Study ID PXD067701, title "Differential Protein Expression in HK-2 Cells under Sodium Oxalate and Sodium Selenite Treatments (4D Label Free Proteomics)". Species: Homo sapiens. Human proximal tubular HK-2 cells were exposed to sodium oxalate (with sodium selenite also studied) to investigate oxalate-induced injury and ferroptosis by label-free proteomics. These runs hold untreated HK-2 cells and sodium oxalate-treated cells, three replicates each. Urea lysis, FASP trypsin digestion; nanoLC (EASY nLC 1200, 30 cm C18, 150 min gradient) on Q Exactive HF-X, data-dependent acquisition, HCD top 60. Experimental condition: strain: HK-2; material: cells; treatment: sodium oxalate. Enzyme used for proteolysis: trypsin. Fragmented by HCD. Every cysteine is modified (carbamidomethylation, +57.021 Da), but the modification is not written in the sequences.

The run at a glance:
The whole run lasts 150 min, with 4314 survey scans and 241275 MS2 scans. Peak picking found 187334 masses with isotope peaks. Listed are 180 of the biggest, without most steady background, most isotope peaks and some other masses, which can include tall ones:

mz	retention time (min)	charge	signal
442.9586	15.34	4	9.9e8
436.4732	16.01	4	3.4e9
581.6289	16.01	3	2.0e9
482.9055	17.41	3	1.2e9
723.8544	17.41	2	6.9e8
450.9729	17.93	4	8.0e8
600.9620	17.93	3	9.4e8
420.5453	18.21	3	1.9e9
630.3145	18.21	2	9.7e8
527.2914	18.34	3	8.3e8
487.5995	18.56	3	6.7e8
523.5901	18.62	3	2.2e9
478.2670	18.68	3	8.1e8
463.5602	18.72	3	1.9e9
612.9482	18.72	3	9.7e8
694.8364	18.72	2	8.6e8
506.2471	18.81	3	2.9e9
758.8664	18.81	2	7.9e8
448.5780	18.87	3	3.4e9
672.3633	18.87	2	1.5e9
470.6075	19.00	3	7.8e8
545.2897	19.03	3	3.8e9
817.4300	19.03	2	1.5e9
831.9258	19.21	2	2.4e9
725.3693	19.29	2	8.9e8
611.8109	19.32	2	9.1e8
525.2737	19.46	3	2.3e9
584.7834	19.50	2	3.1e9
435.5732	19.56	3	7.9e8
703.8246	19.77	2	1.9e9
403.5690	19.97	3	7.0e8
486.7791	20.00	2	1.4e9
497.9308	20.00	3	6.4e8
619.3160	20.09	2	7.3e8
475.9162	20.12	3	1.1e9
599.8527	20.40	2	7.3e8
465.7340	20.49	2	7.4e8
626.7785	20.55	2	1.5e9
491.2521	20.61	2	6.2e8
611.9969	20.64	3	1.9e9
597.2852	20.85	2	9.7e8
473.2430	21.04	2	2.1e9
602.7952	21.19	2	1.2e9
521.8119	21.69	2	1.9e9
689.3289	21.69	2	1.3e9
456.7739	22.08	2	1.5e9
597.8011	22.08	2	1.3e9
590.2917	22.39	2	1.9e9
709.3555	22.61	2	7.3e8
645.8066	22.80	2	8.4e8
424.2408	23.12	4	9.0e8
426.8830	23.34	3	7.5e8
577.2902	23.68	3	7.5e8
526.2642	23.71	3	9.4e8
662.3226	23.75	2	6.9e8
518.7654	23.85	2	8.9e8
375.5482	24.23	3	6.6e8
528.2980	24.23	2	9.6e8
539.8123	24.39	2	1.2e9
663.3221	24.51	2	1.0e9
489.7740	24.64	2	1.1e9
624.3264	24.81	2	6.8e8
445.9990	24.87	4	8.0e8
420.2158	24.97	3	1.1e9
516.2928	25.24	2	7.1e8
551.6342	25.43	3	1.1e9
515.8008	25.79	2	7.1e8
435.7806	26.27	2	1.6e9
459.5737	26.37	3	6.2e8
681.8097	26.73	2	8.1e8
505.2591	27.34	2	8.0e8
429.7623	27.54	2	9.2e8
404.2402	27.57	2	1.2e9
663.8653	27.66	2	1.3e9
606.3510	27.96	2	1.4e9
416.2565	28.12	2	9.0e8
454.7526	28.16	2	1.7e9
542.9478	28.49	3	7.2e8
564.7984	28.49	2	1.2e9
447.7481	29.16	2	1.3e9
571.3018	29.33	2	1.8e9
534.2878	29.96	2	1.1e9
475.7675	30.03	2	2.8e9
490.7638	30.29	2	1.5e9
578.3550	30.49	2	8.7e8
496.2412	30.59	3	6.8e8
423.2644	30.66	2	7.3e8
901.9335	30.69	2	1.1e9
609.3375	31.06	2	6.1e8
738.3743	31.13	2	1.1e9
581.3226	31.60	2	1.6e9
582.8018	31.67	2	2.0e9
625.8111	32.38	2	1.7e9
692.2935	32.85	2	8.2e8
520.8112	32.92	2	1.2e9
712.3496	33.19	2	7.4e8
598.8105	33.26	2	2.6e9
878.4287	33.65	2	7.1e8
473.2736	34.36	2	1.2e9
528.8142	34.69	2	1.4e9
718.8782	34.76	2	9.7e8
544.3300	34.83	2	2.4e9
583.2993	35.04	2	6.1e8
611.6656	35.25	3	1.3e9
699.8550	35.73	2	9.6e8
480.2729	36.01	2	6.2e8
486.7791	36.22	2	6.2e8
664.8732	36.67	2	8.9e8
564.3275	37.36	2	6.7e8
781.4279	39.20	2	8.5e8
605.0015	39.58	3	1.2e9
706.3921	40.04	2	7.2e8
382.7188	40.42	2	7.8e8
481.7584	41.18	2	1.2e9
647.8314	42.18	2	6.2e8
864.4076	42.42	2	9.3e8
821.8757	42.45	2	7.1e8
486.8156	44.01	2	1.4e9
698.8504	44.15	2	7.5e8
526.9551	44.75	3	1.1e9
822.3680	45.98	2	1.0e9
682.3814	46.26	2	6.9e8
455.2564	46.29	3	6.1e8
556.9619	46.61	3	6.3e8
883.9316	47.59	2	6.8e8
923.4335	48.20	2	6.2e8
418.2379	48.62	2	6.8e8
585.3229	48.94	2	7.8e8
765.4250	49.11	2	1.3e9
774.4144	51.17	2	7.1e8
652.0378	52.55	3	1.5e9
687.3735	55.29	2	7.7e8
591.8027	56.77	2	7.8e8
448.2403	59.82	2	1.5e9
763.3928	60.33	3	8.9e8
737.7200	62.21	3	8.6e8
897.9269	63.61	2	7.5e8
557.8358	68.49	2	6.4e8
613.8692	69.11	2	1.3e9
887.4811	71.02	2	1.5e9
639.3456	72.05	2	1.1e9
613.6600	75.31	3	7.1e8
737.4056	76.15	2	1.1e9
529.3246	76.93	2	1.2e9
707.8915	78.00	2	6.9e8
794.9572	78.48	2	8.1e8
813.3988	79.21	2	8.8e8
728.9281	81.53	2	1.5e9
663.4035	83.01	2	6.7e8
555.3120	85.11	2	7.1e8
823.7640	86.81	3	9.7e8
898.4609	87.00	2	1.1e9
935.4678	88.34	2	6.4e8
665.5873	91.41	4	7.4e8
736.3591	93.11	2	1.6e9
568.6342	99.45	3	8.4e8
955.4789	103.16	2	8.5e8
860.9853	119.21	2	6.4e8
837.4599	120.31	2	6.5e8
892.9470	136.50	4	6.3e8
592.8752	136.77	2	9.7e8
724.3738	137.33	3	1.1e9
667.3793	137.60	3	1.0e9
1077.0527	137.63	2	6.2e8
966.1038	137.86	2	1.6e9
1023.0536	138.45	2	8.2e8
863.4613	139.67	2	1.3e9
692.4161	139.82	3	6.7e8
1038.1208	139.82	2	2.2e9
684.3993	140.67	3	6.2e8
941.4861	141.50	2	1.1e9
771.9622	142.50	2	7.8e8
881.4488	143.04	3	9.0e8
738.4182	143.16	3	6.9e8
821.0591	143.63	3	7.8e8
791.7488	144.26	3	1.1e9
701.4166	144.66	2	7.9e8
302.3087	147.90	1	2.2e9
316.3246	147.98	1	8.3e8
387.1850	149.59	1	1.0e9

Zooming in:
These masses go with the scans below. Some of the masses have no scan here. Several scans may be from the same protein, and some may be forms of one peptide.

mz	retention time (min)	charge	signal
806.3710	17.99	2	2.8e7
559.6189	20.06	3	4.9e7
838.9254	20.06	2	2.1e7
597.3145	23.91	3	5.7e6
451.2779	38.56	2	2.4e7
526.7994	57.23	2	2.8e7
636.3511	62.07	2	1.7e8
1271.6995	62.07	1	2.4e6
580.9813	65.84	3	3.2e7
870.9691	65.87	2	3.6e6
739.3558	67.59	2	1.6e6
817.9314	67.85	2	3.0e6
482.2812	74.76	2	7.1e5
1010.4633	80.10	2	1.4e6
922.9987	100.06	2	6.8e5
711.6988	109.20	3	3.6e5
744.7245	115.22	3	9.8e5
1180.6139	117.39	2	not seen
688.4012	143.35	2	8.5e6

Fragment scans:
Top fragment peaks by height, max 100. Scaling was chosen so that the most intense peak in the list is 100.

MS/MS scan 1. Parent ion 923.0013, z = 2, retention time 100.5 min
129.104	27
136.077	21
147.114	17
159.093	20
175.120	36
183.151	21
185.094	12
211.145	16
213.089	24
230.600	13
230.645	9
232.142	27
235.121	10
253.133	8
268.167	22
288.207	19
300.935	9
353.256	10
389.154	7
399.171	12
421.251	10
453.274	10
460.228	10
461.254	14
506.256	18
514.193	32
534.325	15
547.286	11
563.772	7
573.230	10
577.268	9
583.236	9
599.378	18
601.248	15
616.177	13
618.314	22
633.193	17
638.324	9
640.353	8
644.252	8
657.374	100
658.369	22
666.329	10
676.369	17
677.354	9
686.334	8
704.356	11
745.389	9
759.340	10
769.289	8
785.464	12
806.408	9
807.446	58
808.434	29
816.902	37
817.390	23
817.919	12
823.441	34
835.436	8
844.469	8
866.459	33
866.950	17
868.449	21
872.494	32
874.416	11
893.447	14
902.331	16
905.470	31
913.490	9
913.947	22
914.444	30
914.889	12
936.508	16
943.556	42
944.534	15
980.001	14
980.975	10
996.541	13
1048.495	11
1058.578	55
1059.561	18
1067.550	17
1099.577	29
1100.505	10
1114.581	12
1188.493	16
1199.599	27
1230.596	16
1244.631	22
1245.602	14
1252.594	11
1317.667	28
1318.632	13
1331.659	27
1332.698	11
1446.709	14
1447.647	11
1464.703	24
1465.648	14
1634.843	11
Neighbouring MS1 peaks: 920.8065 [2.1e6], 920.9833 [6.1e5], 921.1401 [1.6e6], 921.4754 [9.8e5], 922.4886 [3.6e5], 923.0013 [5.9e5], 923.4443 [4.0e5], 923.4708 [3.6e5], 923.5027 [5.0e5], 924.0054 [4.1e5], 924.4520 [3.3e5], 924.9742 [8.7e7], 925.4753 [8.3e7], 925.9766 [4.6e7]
Peaks accounted for: 175.120 [y1], 866.459 [y16^2+], 1317.667 [y12], 232.142 [y2], 1464.703 [y13], 618.314 [y6], 268.167 [b3], 136.077 [immonium Y], 183.151 [a2], 868.449 [y8], 1067.550 [y10], 211.145 [b2], 1446.709 [y13-H2O], 996.541 [y9], 817.919 [y15^2+], 1114.581 [b10], 547.286 [y5], 1634.843 [y15]
What it could be: {"LPGLFSYAQHIASIDGR": 0.99}
From: Mitochondrial carrier homolog 2 (MTCH2, Q9Y6C9)

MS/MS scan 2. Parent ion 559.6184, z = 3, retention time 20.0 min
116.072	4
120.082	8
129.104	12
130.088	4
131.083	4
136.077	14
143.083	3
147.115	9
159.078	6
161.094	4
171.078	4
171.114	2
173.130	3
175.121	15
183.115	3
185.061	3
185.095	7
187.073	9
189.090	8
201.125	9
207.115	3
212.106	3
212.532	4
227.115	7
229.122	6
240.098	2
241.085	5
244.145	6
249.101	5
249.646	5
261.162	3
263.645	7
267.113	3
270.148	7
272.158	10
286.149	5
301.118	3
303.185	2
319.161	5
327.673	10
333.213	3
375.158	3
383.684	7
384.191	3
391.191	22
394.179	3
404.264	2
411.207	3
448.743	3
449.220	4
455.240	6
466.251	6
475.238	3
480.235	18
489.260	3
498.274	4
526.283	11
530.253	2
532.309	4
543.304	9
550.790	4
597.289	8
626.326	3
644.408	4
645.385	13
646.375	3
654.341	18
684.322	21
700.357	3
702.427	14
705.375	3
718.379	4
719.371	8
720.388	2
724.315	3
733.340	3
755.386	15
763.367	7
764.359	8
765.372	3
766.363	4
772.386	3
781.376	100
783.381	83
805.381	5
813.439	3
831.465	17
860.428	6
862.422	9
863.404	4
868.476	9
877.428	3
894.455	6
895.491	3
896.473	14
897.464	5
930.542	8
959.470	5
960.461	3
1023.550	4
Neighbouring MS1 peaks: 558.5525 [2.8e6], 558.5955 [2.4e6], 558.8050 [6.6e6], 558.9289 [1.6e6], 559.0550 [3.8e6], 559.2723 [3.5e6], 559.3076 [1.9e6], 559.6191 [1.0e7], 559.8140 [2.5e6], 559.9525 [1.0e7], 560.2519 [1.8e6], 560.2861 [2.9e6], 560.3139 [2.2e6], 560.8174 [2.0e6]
Peaks accounted for: 781.376 [y6], 783.381 [b7], 391.191 [y6^2+], 684.322 [y5], 654.341 [b6], 755.386 [a7], 175.121 [y1], 896.473 [b8], 136.077 [immonium Y], 526.283 [b5], 327.673 [b6^2+], 868.476 [a8], 597.289 [y4], 764.359 [y6-NH3], 763.367 [y6-H2O], 185.095 [internal PS], 227.115 [b2-NH3], 263.645 [b5^2+], 383.684 [b7-NH3^2+], 455.240 [b4], 894.455 [y7], 466.251 [y3], 244.145 [b2], 286.149 [y2-NH3], 319.161 [b6-NH3^2+], 449.220 [y3-NH3], 766.363 [b7-NH3], 765.372 [b7-H2O], 411.207 [internal PNAQ], 448.743 [b8^2+], 877.428 [y7-NH3], 212.106 [internal PN], 303.185 [y2]
What it could be: {"SRPNAQELPSMYQR": 0.99}
From: Prohibitin-2 (PHB2, Q99623)

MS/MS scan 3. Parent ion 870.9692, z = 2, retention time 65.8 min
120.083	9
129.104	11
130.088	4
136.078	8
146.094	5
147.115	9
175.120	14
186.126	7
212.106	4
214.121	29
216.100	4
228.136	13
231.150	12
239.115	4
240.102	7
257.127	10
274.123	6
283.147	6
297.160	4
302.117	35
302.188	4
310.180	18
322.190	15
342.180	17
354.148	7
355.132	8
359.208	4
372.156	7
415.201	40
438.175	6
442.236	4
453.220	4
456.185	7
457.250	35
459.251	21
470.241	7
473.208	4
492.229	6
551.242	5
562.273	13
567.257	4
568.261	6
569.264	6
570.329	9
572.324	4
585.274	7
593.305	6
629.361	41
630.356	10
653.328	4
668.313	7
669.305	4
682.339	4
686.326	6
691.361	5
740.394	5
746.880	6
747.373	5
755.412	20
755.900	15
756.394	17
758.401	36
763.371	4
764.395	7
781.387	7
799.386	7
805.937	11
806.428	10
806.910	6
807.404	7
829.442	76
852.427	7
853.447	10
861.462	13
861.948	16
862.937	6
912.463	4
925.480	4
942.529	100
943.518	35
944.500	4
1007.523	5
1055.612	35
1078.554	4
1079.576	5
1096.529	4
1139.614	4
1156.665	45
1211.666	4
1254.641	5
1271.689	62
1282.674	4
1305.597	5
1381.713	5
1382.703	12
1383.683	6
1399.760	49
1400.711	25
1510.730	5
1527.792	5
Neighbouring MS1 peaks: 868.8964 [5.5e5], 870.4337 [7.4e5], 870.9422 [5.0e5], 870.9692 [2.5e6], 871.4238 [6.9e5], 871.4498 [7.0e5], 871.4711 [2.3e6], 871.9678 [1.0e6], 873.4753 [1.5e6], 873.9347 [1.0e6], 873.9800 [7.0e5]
Peaks accounted for: 942.529 [y8], 829.442 [y7], 1271.689 [y11], 1399.760 [y12], 1156.665 [y10], 629.361 [y5], 758.401 [y6], 1055.612 [y9], 214.121 [b3], 459.251 [y3], 755.412 [y13-H2O^2+], 342.180 [b4], 861.948 [prec-H2O^2+], 755.900 [y13-NH3^2+], 322.190 [y2], 175.120 [y1], 228.136 [internal VQ], 1382.703 [y12-NH3], 257.127 [internal QQ], 570.329 [y10-NH3^2+], 120.083 [immonium F], 764.395 [y13^2+], 470.241 [b5], 372.156 [internal QQD], 781.387 [b8-H2O], 585.274 [b6], 799.386 [b8], 668.313 [b7-H2O], 186.126 [a3], 686.326 [b7], 1381.713 [y12-H2O], 1527.792 [y13], 691.361 [y12-H2O^2+], 740.394 [y6-H2O], 1254.641 [y11-NH3], 567.257 [b6-H2O], 572.324 [y4], 453.220 [b5-NH3], 1139.614 [y10-NH3], 1282.674 [b13], 925.480 [y8-NH3]
What it could be: {"GGVQQDTILAEGLHFR": 0.99}
From: Prohibitin-2 (PHB2, Q99623)

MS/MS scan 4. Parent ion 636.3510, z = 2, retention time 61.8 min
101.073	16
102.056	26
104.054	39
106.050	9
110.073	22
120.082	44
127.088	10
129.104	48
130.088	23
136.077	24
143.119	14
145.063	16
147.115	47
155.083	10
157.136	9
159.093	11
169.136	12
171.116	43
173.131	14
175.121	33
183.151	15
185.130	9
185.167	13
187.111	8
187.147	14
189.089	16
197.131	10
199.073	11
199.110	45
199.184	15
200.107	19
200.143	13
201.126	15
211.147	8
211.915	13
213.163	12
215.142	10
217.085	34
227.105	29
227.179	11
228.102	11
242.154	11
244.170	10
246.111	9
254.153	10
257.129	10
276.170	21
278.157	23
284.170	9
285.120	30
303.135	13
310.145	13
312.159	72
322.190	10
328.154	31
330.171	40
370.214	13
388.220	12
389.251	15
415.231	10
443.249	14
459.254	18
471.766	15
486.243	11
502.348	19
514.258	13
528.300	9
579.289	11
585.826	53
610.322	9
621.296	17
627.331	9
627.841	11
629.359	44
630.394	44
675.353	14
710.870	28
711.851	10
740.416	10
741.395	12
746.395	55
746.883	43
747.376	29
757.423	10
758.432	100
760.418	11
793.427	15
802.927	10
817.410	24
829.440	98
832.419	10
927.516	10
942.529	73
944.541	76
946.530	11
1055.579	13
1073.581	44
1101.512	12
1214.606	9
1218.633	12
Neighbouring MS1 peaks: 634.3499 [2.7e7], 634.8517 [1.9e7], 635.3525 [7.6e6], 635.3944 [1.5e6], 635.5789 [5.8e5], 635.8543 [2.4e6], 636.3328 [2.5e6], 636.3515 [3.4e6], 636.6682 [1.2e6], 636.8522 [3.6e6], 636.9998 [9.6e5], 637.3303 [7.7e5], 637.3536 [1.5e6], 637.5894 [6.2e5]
Compared with scan 3, the neutral mass is about 469.24 Da lighter. The peaks in common include scan 3's y1, y2, y3, y5, y7 and y8. Shifted by that mass: scan 3's b7 to 217.085 (b2 here).
Peaks accounted for: 829.440 [y7], 942.529 [y8], 312.159 [b3-H2O], 629.359 [y5], 120.082 [immonium F], 330.171 [b3], 217.085 [b2], 175.121 [y1], 102.056 [immonium E], 110.073 [immonium H], 459.254 [y3], 189.089 [a2], 471.766 [y8^2+], 443.249 [b4], 199.073 [b2-H2O], 627.841 [prec-NH3^2+], 415.231 [y7^2+], 322.190 [y2], 528.300 [y9^2+], 627.331 [prec-H2O^2+]
What it could be: {"DTILAEGLHFR": 0.99}
From: Prohibitin-2 (PHB2, Q99623)

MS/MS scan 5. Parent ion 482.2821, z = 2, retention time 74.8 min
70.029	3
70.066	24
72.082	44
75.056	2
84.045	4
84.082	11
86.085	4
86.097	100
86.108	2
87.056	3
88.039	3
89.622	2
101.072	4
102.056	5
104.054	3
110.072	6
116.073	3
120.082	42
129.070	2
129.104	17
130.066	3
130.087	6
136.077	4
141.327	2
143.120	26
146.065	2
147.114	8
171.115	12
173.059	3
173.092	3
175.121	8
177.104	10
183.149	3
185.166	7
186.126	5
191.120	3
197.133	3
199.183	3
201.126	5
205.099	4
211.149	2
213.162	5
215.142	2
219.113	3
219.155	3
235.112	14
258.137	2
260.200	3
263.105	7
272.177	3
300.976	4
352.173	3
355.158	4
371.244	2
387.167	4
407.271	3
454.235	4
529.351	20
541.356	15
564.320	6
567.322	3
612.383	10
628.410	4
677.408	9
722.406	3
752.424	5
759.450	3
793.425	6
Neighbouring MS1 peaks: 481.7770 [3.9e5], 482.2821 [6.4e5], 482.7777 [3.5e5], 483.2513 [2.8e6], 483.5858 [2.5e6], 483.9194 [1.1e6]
Peaks accounted for: 86.097 [immonium L/I], 72.082 [immonium V], 120.082 [immonium F], 143.120 [internal GL-CO], 70.066 [immonium P], 541.356 [y5], 171.115 [internal GL], 612.383 [y6], 177.104 [a2], 175.121 [y1], 185.166 [internal LV-CO], 213.162 [internal LV], 205.099 [b2], 272.177 [y2], 352.173 [b3], 759.450 [y7], 197.133 [internal VP], 371.244 [y3]
What it could be: {"GFFAGLVPR": 0.60}
From: Mitochondrial carrier homolog 2 (MTCH2, Q9Y6C9), if the peptide is right

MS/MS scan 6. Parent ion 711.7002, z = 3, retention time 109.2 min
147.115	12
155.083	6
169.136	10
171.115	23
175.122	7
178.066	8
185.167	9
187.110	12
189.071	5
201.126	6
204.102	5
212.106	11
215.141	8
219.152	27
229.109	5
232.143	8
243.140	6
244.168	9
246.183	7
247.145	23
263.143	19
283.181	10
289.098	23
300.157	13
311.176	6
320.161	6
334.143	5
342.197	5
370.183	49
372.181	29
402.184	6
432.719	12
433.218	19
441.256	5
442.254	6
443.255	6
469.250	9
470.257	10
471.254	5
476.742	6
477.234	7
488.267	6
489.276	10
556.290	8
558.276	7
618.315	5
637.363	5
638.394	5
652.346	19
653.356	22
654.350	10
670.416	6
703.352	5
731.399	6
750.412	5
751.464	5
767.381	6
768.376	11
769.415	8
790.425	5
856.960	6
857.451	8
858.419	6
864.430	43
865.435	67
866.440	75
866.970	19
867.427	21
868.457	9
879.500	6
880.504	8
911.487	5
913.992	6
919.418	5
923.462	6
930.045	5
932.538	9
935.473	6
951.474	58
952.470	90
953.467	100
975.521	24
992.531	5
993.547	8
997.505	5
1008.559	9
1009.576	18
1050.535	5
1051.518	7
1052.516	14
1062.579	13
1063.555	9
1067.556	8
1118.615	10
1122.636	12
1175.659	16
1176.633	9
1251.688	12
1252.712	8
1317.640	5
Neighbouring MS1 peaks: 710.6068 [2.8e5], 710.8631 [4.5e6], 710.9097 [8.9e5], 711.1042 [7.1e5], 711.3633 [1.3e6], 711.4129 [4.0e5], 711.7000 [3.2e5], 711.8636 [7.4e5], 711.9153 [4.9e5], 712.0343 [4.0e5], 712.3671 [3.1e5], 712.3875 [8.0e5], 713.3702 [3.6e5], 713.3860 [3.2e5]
Against scan 1, this peptide measures about 288.09 Da heavier. Recurring here: that scan's y1, y2, y6, y8, y10, y12 and y16^2+.
Peaks accounted for: 866.440 [y16^2+], 951.474 [b17^2+], 289.098 [b2], 868.457 [y8], 1067.556 [y10], 232.143 [y2], 857.451 [y16-H2O^2+], 175.122 [y1], 731.399 [y7], 402.184 [b3], 913.992 [y17-H2O^2+], 618.315 [y6], 1317.640 [y12], 1050.535 [y10-NH3]
What it could be: {"CQLPGLFSYAQHIASIDGR": 0.99}
From: Mitochondrial carrier homolog 2 (MTCH2, Q9Y6C9)

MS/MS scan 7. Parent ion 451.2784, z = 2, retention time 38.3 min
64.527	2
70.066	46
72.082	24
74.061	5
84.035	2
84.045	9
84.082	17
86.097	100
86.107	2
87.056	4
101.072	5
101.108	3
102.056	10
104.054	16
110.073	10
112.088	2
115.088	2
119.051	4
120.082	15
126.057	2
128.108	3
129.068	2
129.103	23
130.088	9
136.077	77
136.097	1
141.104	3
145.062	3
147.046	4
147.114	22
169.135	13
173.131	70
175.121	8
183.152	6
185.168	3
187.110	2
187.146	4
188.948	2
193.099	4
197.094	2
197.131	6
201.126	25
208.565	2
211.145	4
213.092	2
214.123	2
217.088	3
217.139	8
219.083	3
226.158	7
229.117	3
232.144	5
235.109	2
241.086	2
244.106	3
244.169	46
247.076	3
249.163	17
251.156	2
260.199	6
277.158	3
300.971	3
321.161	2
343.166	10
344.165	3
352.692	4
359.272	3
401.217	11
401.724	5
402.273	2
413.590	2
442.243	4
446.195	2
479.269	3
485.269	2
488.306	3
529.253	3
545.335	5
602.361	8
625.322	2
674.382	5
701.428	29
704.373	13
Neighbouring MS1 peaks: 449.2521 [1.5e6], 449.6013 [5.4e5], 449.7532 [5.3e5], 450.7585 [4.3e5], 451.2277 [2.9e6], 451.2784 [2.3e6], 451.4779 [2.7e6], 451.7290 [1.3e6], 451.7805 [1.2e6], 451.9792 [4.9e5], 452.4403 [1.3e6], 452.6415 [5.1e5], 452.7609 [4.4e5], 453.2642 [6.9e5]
Peaks accounted for: 86.097 [immonium L/I], 173.131 [a2], 701.428 [y6], 201.126 [b2], 72.082 [immonium V], 129.103 [y1-H2O], 147.114 [y1], 84.082 [immonium K-NH3], 102.056 [immonium E], 343.166 [internal VNE], 130.088 [y1-NH3], 84.045 [immonium E-H2O], 602.361 [y5], 260.199 [y2], 87.056 [immonium N], 359.272 [y3], 101.108 [immonium K], 488.306 [y4], 625.322 [b6-NH3]
What it could be: {"SIVNEVLK": 0.80, "LSDGVAVLK": 0.15}
From: Prohibitin-2 (PHB2, Q99623), if the peptide is right

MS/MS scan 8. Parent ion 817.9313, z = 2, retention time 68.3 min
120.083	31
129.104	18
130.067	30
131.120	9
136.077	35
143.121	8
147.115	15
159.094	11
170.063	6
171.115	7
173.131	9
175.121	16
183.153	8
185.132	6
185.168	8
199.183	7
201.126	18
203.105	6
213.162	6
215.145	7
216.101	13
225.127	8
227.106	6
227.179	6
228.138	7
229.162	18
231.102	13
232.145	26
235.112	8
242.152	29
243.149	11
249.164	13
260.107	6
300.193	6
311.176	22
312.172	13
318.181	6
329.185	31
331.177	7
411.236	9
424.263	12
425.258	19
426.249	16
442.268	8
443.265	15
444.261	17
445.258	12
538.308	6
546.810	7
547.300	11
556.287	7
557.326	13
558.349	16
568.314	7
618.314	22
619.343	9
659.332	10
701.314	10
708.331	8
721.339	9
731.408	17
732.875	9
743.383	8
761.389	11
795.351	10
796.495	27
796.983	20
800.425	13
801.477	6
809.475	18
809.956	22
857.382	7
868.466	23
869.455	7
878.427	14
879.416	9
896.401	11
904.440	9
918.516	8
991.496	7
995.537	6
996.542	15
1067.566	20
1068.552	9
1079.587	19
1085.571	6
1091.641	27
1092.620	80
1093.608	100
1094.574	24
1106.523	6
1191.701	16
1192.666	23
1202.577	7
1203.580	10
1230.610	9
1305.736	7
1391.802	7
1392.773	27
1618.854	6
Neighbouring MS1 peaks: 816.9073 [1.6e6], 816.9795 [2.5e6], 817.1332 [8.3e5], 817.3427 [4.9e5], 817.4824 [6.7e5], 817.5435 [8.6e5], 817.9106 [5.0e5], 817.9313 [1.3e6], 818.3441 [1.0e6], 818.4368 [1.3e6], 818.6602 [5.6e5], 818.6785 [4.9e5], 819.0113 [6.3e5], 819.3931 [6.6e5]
Relative to scan 1, this peptide measures about 210.14 Da lighter. Recurring here: that scan's y1, y2, y6, y8, y9 and y10. Moved by the same mass: scan 1's b10 to 904.440 (b8 here).
Peaks accounted for: 136.077 [immonium Y], 120.083 [immonium F], 232.145 [y2], 868.466 [y8], 618.314 [y6], 1067.566 [y10], 731.408 [y7], 175.121 [y1], 996.542 [y9], 659.332 [y12^2+], 732.875 [y13^2+], 904.440 [b8], 1230.610 [y11], 143.121 [a2], 171.115 [b2], 318.181 [b3]
What it could be: {"GLFSYAQHIASIDGR": 0.99}
From: Mitochondrial carrier homolog 2 (MTCH2, Q9Y6C9)

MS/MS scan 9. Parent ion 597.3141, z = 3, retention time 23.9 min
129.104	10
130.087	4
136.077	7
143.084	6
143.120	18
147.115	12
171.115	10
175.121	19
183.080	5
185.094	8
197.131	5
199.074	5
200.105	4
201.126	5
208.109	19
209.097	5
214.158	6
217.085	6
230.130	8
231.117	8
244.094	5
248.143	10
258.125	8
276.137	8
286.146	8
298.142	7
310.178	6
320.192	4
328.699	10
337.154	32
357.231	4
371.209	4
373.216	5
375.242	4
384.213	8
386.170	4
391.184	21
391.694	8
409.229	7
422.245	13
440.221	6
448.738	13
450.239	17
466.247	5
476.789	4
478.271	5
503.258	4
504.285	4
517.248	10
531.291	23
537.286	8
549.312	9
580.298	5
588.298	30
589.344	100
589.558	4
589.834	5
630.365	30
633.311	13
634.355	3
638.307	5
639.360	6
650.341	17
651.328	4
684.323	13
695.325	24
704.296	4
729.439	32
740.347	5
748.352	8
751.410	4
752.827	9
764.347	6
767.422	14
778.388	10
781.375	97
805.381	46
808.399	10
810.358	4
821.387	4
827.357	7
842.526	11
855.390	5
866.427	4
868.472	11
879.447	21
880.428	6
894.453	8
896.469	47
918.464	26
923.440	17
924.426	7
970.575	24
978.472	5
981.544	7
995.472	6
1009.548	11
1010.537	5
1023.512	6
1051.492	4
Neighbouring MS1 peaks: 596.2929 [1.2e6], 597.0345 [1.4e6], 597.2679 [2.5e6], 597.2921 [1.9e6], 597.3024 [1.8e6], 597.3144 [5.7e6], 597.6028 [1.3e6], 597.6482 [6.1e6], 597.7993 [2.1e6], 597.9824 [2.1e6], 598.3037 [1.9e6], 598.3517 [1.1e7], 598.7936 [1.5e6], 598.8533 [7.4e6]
Against scan 2, the neutral mass is about 113.09 Da heavier. The peaks in common include that scan's y1, y3, y5, y6, y6^2+ and y7. Shifted by that mass, divided by the ion's charge: scan 2's b2 to 357.231 (b3 here), b5 to 639.360 (b6 here), b5^2+ to 320.192 (b6^2+ here), b6 to 767.422 (b7 here), b6^2+ to 384.213 (b7^2+ here).
Peaks accounted for: 781.375 [y6], 896.469 [b8], 879.447 [b8-NH3], 391.184 [y6^2+], 175.121 [y1], 767.422 [b7], 448.738 [b8^2+], 684.323 [y5], 1009.548 [b9], 868.472 [a8], 808.399 [b14^2+], 286.146 [y2-NH3], 384.213 [b7^2+], 894.453 [y7], 136.077 [immonium Y], 764.347 [y6-NH3], 639.360 [b6], 1023.512 [y8], 440.221 [b8-NH3^2+], 201.126 [b2], 466.247 [y3], 357.231 [b3], 320.192 [b6^2+], 503.258 [y8-H2O^2+]
What it could be: {"LSRPNAQELPSMYQR": 0.99}
From: Prohibitin-2 (PHB2, Q99623)

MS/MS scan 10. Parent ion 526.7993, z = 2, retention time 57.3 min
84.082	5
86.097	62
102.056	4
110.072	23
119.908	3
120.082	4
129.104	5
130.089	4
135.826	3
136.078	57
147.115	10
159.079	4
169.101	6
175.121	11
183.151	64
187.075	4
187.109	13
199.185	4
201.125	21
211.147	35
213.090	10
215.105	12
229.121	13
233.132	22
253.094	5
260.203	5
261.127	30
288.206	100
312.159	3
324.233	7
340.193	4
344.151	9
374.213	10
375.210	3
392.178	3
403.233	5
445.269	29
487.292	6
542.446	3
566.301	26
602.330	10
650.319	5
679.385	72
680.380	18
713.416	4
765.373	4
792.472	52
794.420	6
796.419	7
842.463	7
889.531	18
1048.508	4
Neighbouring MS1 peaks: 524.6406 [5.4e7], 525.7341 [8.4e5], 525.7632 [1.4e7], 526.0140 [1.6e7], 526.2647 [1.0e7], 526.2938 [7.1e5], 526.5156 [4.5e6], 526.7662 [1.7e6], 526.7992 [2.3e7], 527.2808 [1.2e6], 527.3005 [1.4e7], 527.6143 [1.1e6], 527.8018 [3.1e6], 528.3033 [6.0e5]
Peaks accounted for: 288.206 [y2], 679.385 [y5], 183.151 [internal PI-CO], 86.097 [immonium L/I], 136.078 [immonium Y], 792.472 [y6], 211.147 [internal PI], 261.127 [b2], 445.269 [y7^2+], 566.301 [y4], 233.132 [a2], 201.125 [internal DI-CO], 889.531 [y7], 229.121 [internal DI], 175.121 [y1], 602.330 [internal PIIYD], 374.213 [b3], 324.233 [internal PII], 487.292 [b4], 403.233 [y3], 340.193 [y5^2+]
What it could be: {"YPIIYDIR": 0.99}
From: Prohibitin-2 (PHB2, Q99623)

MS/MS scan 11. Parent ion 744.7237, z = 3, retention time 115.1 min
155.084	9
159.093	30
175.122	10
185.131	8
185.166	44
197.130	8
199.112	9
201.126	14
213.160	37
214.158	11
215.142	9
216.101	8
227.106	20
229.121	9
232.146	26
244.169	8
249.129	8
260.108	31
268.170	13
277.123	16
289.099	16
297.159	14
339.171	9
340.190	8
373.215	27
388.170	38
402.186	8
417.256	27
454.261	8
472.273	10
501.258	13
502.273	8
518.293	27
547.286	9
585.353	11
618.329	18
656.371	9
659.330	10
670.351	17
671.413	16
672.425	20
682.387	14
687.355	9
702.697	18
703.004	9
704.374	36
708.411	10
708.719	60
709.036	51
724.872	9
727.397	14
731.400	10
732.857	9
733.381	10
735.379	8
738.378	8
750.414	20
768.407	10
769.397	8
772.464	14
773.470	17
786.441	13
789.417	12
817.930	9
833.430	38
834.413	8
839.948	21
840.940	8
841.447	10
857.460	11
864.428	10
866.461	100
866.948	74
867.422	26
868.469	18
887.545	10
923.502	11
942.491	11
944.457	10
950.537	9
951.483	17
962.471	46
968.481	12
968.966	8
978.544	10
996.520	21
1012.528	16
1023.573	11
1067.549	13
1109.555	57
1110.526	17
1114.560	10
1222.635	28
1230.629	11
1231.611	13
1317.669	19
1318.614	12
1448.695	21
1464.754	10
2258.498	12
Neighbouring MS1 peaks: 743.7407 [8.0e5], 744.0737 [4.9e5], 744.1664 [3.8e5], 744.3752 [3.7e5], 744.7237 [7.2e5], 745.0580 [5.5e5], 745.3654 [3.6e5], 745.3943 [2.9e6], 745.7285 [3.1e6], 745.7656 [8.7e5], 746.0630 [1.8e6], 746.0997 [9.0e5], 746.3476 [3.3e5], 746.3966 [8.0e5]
Against scan 6, this peptide measures about 99.07 Da heavier. Shared peaks include scan 6's y1, y2, y6, y7, y8, y10 and y12. Shifted by that mass: scan 6's b2 to 388.170 (b3 here), b3 to 501.258 (b4 here).
Peaks accounted for: 866.461 [y16^2+], 388.170 [b3], 260.108 [b2], 232.146 [y2], 996.520 [y9], 750.414 [b7-H2O], 1317.669 [y12], 868.469 [y8], 618.329 [y6], 501.258 [b4], 1067.549 [y10], 268.170 [internal LPG], 789.417 [y14^2+], 1230.629 [y11], 857.460 [y16-H2O^2+], 175.122 [y1], 768.407 [b7], 659.330 [y12^2+], 731.400 [y7], 1464.754 [y13], 547.286 [y5], 817.930 [y15^2+], 732.857 [y13^2+], 834.413 [b15-H2O^2+], 502.273 [internal PGLFS], 402.186 [internal CQL]
What it could be: {"VCQLPGLFSYAQHIASIDGR": 0.99}
From: Mitochondrial carrier homolog 2 (MTCH2, Q9Y6C9)

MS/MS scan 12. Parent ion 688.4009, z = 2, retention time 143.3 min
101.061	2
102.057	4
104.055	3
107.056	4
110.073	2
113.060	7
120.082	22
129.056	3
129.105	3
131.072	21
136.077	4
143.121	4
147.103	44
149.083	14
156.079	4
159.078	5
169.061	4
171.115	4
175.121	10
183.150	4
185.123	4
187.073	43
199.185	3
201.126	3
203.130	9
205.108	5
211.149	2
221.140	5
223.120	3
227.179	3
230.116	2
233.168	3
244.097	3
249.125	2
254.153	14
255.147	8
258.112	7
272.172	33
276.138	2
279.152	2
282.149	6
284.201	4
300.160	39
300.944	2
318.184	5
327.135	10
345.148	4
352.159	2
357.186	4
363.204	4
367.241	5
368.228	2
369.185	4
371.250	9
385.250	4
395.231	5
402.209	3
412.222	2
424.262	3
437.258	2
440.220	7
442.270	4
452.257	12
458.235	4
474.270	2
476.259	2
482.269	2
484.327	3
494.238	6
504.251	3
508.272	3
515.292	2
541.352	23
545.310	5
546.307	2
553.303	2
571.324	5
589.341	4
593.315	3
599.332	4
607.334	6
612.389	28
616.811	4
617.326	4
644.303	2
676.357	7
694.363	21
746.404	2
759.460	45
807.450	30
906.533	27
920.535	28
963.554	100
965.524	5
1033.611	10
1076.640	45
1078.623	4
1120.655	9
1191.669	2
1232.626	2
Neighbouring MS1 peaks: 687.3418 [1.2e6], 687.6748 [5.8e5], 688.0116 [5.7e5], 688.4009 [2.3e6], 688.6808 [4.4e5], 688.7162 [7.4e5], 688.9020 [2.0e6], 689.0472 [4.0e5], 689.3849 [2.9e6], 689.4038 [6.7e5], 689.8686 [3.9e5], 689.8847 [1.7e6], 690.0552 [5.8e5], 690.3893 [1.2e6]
Peaks accounted for: 963.554 [y9], 1076.640 [y10], 759.460 [y7], 187.073 [b2], 300.160 [b3], 272.172 [y2], 612.389 [y6], 906.533 [y8], 541.352 [y5], 120.082 [immonium F], 452.257 [b5-H2O], 175.121 [y1], 371.250 [y3], 255.147 [y2-NH3], 282.149 [b3-H2O], 159.078 [a2], 367.241 [internal GLVP], 395.231 [b4-H2O], 318.184 [internal LGF], 169.061 [b2-H2O], 589.341 [a6], 599.332 [b6-H2O], 171.115 [internal GI], 143.121 [internal GI-CO], 102.057 [a1], 284.201 [internal GIL], 617.326 [b6], 484.327 [y4], 227.179 [internal IL], 199.185 [internal IL-CO], 482.269 [y9^2+], 746.404 [b7-H2O], 276.138 [internal FAG]
What it could be: {"EGILGFFAGLVPR": 0.99}
From: Mitochondrial carrier homolog 2 (MTCH2, Q9Y6C9)

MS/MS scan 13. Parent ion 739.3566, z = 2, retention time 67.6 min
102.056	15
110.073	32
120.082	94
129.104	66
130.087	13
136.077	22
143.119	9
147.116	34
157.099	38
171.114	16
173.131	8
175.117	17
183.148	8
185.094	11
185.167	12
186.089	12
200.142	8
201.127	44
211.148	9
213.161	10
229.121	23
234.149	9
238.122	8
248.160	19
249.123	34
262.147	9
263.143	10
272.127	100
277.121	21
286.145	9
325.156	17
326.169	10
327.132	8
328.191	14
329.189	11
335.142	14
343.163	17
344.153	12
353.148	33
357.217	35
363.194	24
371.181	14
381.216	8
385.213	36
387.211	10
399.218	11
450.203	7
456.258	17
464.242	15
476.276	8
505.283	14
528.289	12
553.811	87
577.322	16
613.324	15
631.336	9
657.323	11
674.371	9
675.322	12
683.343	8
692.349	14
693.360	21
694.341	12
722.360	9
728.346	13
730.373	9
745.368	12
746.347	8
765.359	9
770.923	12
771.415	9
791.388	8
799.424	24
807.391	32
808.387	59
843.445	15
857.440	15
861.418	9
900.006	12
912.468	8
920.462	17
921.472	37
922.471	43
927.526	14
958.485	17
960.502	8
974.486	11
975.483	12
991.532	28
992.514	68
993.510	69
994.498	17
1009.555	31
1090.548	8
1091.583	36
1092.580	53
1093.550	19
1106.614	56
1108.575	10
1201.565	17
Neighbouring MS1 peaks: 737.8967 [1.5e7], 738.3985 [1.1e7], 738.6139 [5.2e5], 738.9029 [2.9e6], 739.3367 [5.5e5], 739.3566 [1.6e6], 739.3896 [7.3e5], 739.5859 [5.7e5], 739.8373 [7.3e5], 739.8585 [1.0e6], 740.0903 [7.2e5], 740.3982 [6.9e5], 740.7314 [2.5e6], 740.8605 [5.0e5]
Peaks accounted for: 120.082 [immonium F], 129.104 [y1-H2O], 147.116 [y1], 249.123 [a2], 277.121 [b2], 958.485 [y8], 1201.565 [y10], 102.056 [immonium E], 857.440 [y7], 130.087 [y1-NH3], 528.289 [y4], 657.323 [y5], 234.149 [y2], 381.216 [y3]
What it could be: {"FEDQTSLEFFSK": 0.90}
From: Ribosome production factor 2 homolog (RPF2, Q9H7B2)

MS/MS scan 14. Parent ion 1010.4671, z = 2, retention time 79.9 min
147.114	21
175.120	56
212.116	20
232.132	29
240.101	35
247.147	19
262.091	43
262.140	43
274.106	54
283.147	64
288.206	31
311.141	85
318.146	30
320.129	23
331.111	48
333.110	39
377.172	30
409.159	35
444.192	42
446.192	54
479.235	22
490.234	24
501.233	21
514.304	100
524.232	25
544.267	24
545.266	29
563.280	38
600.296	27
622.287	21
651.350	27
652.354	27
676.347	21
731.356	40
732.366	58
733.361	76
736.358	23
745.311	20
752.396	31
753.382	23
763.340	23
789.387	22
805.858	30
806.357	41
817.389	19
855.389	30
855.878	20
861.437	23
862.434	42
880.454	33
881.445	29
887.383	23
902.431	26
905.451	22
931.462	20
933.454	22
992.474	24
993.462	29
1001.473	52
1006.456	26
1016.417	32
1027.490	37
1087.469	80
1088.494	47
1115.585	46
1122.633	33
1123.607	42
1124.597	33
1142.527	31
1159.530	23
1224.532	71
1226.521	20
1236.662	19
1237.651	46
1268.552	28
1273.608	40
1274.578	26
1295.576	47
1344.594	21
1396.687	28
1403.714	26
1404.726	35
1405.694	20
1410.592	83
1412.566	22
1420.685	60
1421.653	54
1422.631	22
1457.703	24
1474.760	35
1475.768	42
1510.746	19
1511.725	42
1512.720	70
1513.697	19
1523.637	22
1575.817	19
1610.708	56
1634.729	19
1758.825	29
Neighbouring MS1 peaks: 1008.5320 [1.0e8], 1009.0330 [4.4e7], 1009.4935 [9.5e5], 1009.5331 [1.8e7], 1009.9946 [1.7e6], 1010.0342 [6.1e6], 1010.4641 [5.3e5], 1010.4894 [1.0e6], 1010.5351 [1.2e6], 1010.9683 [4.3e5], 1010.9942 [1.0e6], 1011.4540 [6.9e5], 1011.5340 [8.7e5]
Peaks accounted for: 311.141 [b2], 1410.592 [y11], 1087.469 [y8], 1224.532 [y9], 283.147 [a2], 1610.708 [y13], 175.120 [y1], 1295.576 [y10], 806.357 [y13^2+ isotope], 1016.417 [y7], 805.858 [y13^2+], 855.389 [y14^2+], 887.383 [y6], 933.454 [b8], 479.235 [b4-H2O], 1422.631 [b12]
What it could be: {"YFVSIDAHAEECFFER": 0.99}
From: Transmembrane emp24 domain-containing protein 2 (TMED2, Q15363)

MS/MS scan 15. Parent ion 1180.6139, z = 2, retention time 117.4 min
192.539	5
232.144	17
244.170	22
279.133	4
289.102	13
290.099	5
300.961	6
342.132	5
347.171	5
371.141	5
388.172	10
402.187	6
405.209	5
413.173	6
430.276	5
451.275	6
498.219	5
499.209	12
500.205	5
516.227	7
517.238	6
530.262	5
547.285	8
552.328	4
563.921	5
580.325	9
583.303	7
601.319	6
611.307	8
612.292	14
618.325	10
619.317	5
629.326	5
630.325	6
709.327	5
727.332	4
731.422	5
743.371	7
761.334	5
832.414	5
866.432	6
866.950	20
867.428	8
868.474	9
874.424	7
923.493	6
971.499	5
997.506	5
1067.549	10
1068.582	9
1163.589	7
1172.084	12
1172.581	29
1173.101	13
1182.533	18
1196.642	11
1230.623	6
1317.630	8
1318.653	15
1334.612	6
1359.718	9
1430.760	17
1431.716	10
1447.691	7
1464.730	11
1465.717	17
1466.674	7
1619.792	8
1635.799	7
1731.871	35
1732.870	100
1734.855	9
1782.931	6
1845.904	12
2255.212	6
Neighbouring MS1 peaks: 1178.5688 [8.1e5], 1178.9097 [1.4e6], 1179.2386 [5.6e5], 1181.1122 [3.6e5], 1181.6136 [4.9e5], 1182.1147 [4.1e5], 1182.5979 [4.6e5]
Against scan 11, this peptide measures about 128.06 Da heavier. Recurring here: that scan's y2, y5, y6, y8, y10, y11 and y13. Shifted by that mass: that scan's b2 to 388.172 (b3 here), b3 to 516.227 (b4 here).
Peaks accounted for: 1731.871 [y16], 1172.581 [prec-NH3^2+ isotope], 232.144 [y2], 612.292 [b5-NH3], 1172.084 [prec-NH3^2+], 1464.730 [y13], 388.172 [b3], 1067.549 [y10], 618.325 [y6], 868.474 [y8], 547.285 [y5], 611.307 [b5-H2O], 1317.630 [y12], 1447.691 [y13-NH3], 516.227 [b4], 866.432 [y16^2+], 1230.623 [y11], 498.219 [b4-H2O], 371.141 [b3-NH3], 530.262 [y5-NH3], 347.171 [y3], 709.327 [b6-NH3]
What it could be: {"QVCQLPGLFSYAQHIASIDGR": 0.99}
From: Mitochondrial carrier homolog 2 (MTCH2, Q9Y6C9)

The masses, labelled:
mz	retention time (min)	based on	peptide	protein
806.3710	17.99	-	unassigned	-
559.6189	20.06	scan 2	SRPNAQELPSMYQR	PHB2
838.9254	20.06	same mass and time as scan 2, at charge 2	SRPNAQELPSMYQR	PHB2
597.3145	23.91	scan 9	LSRPNAQELPSMYQR	PHB2
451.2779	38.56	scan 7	SIVNEVLK (uncertain)	PHB2, if the peptide is right
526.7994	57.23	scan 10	YPIIYDIR	PHB2
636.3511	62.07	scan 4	DTILAEGLHFR	PHB2
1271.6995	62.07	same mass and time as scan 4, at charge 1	DTILAEGLHFR	PHB2
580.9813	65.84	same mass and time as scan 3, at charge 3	GGVQQDTILAEGLHFR	PHB2
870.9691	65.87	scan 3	GGVQQDTILAEGLHFR	PHB2
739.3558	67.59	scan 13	FEDQTSLEFFSK	RPF2
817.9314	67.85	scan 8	GLFSYAQHIASIDGR	MTCH2
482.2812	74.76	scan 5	GFFAGLVPR (uncertain)	MTCH2, if the peptide is right
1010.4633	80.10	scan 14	YFVSIDAHAEECFFER	TMED2
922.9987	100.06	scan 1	LPGLFSYAQHIASIDGR	MTCH2
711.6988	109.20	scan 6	CQLPGLFSYAQHIASIDGR	MTCH2
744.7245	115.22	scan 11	VCQLPGLFSYAQHIASIDGR	MTCH2
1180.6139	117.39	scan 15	QVCQLPGLFSYAQHIASIDGR	MTCH2
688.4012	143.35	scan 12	EGILGFFAGLVPR	MTCH2

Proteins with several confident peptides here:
- Scans 1, 6, 8, 11, 12 and 15: 6 peptides of Mitochondrial carrier homolog 2 (MTCH2, Q9Y6C9). These scans cover residues 47-67 and 173-185 of its 303 residues. Scan 5 may belong here too.
- Scans 2, 3, 4, 9 and 10: 5 peptides of Prohibitin-2 (PHB2, Q99623). These scans cover residues 56-71, 77-84 and 109-123 of its 299 residues. Scan 7 may belong here too.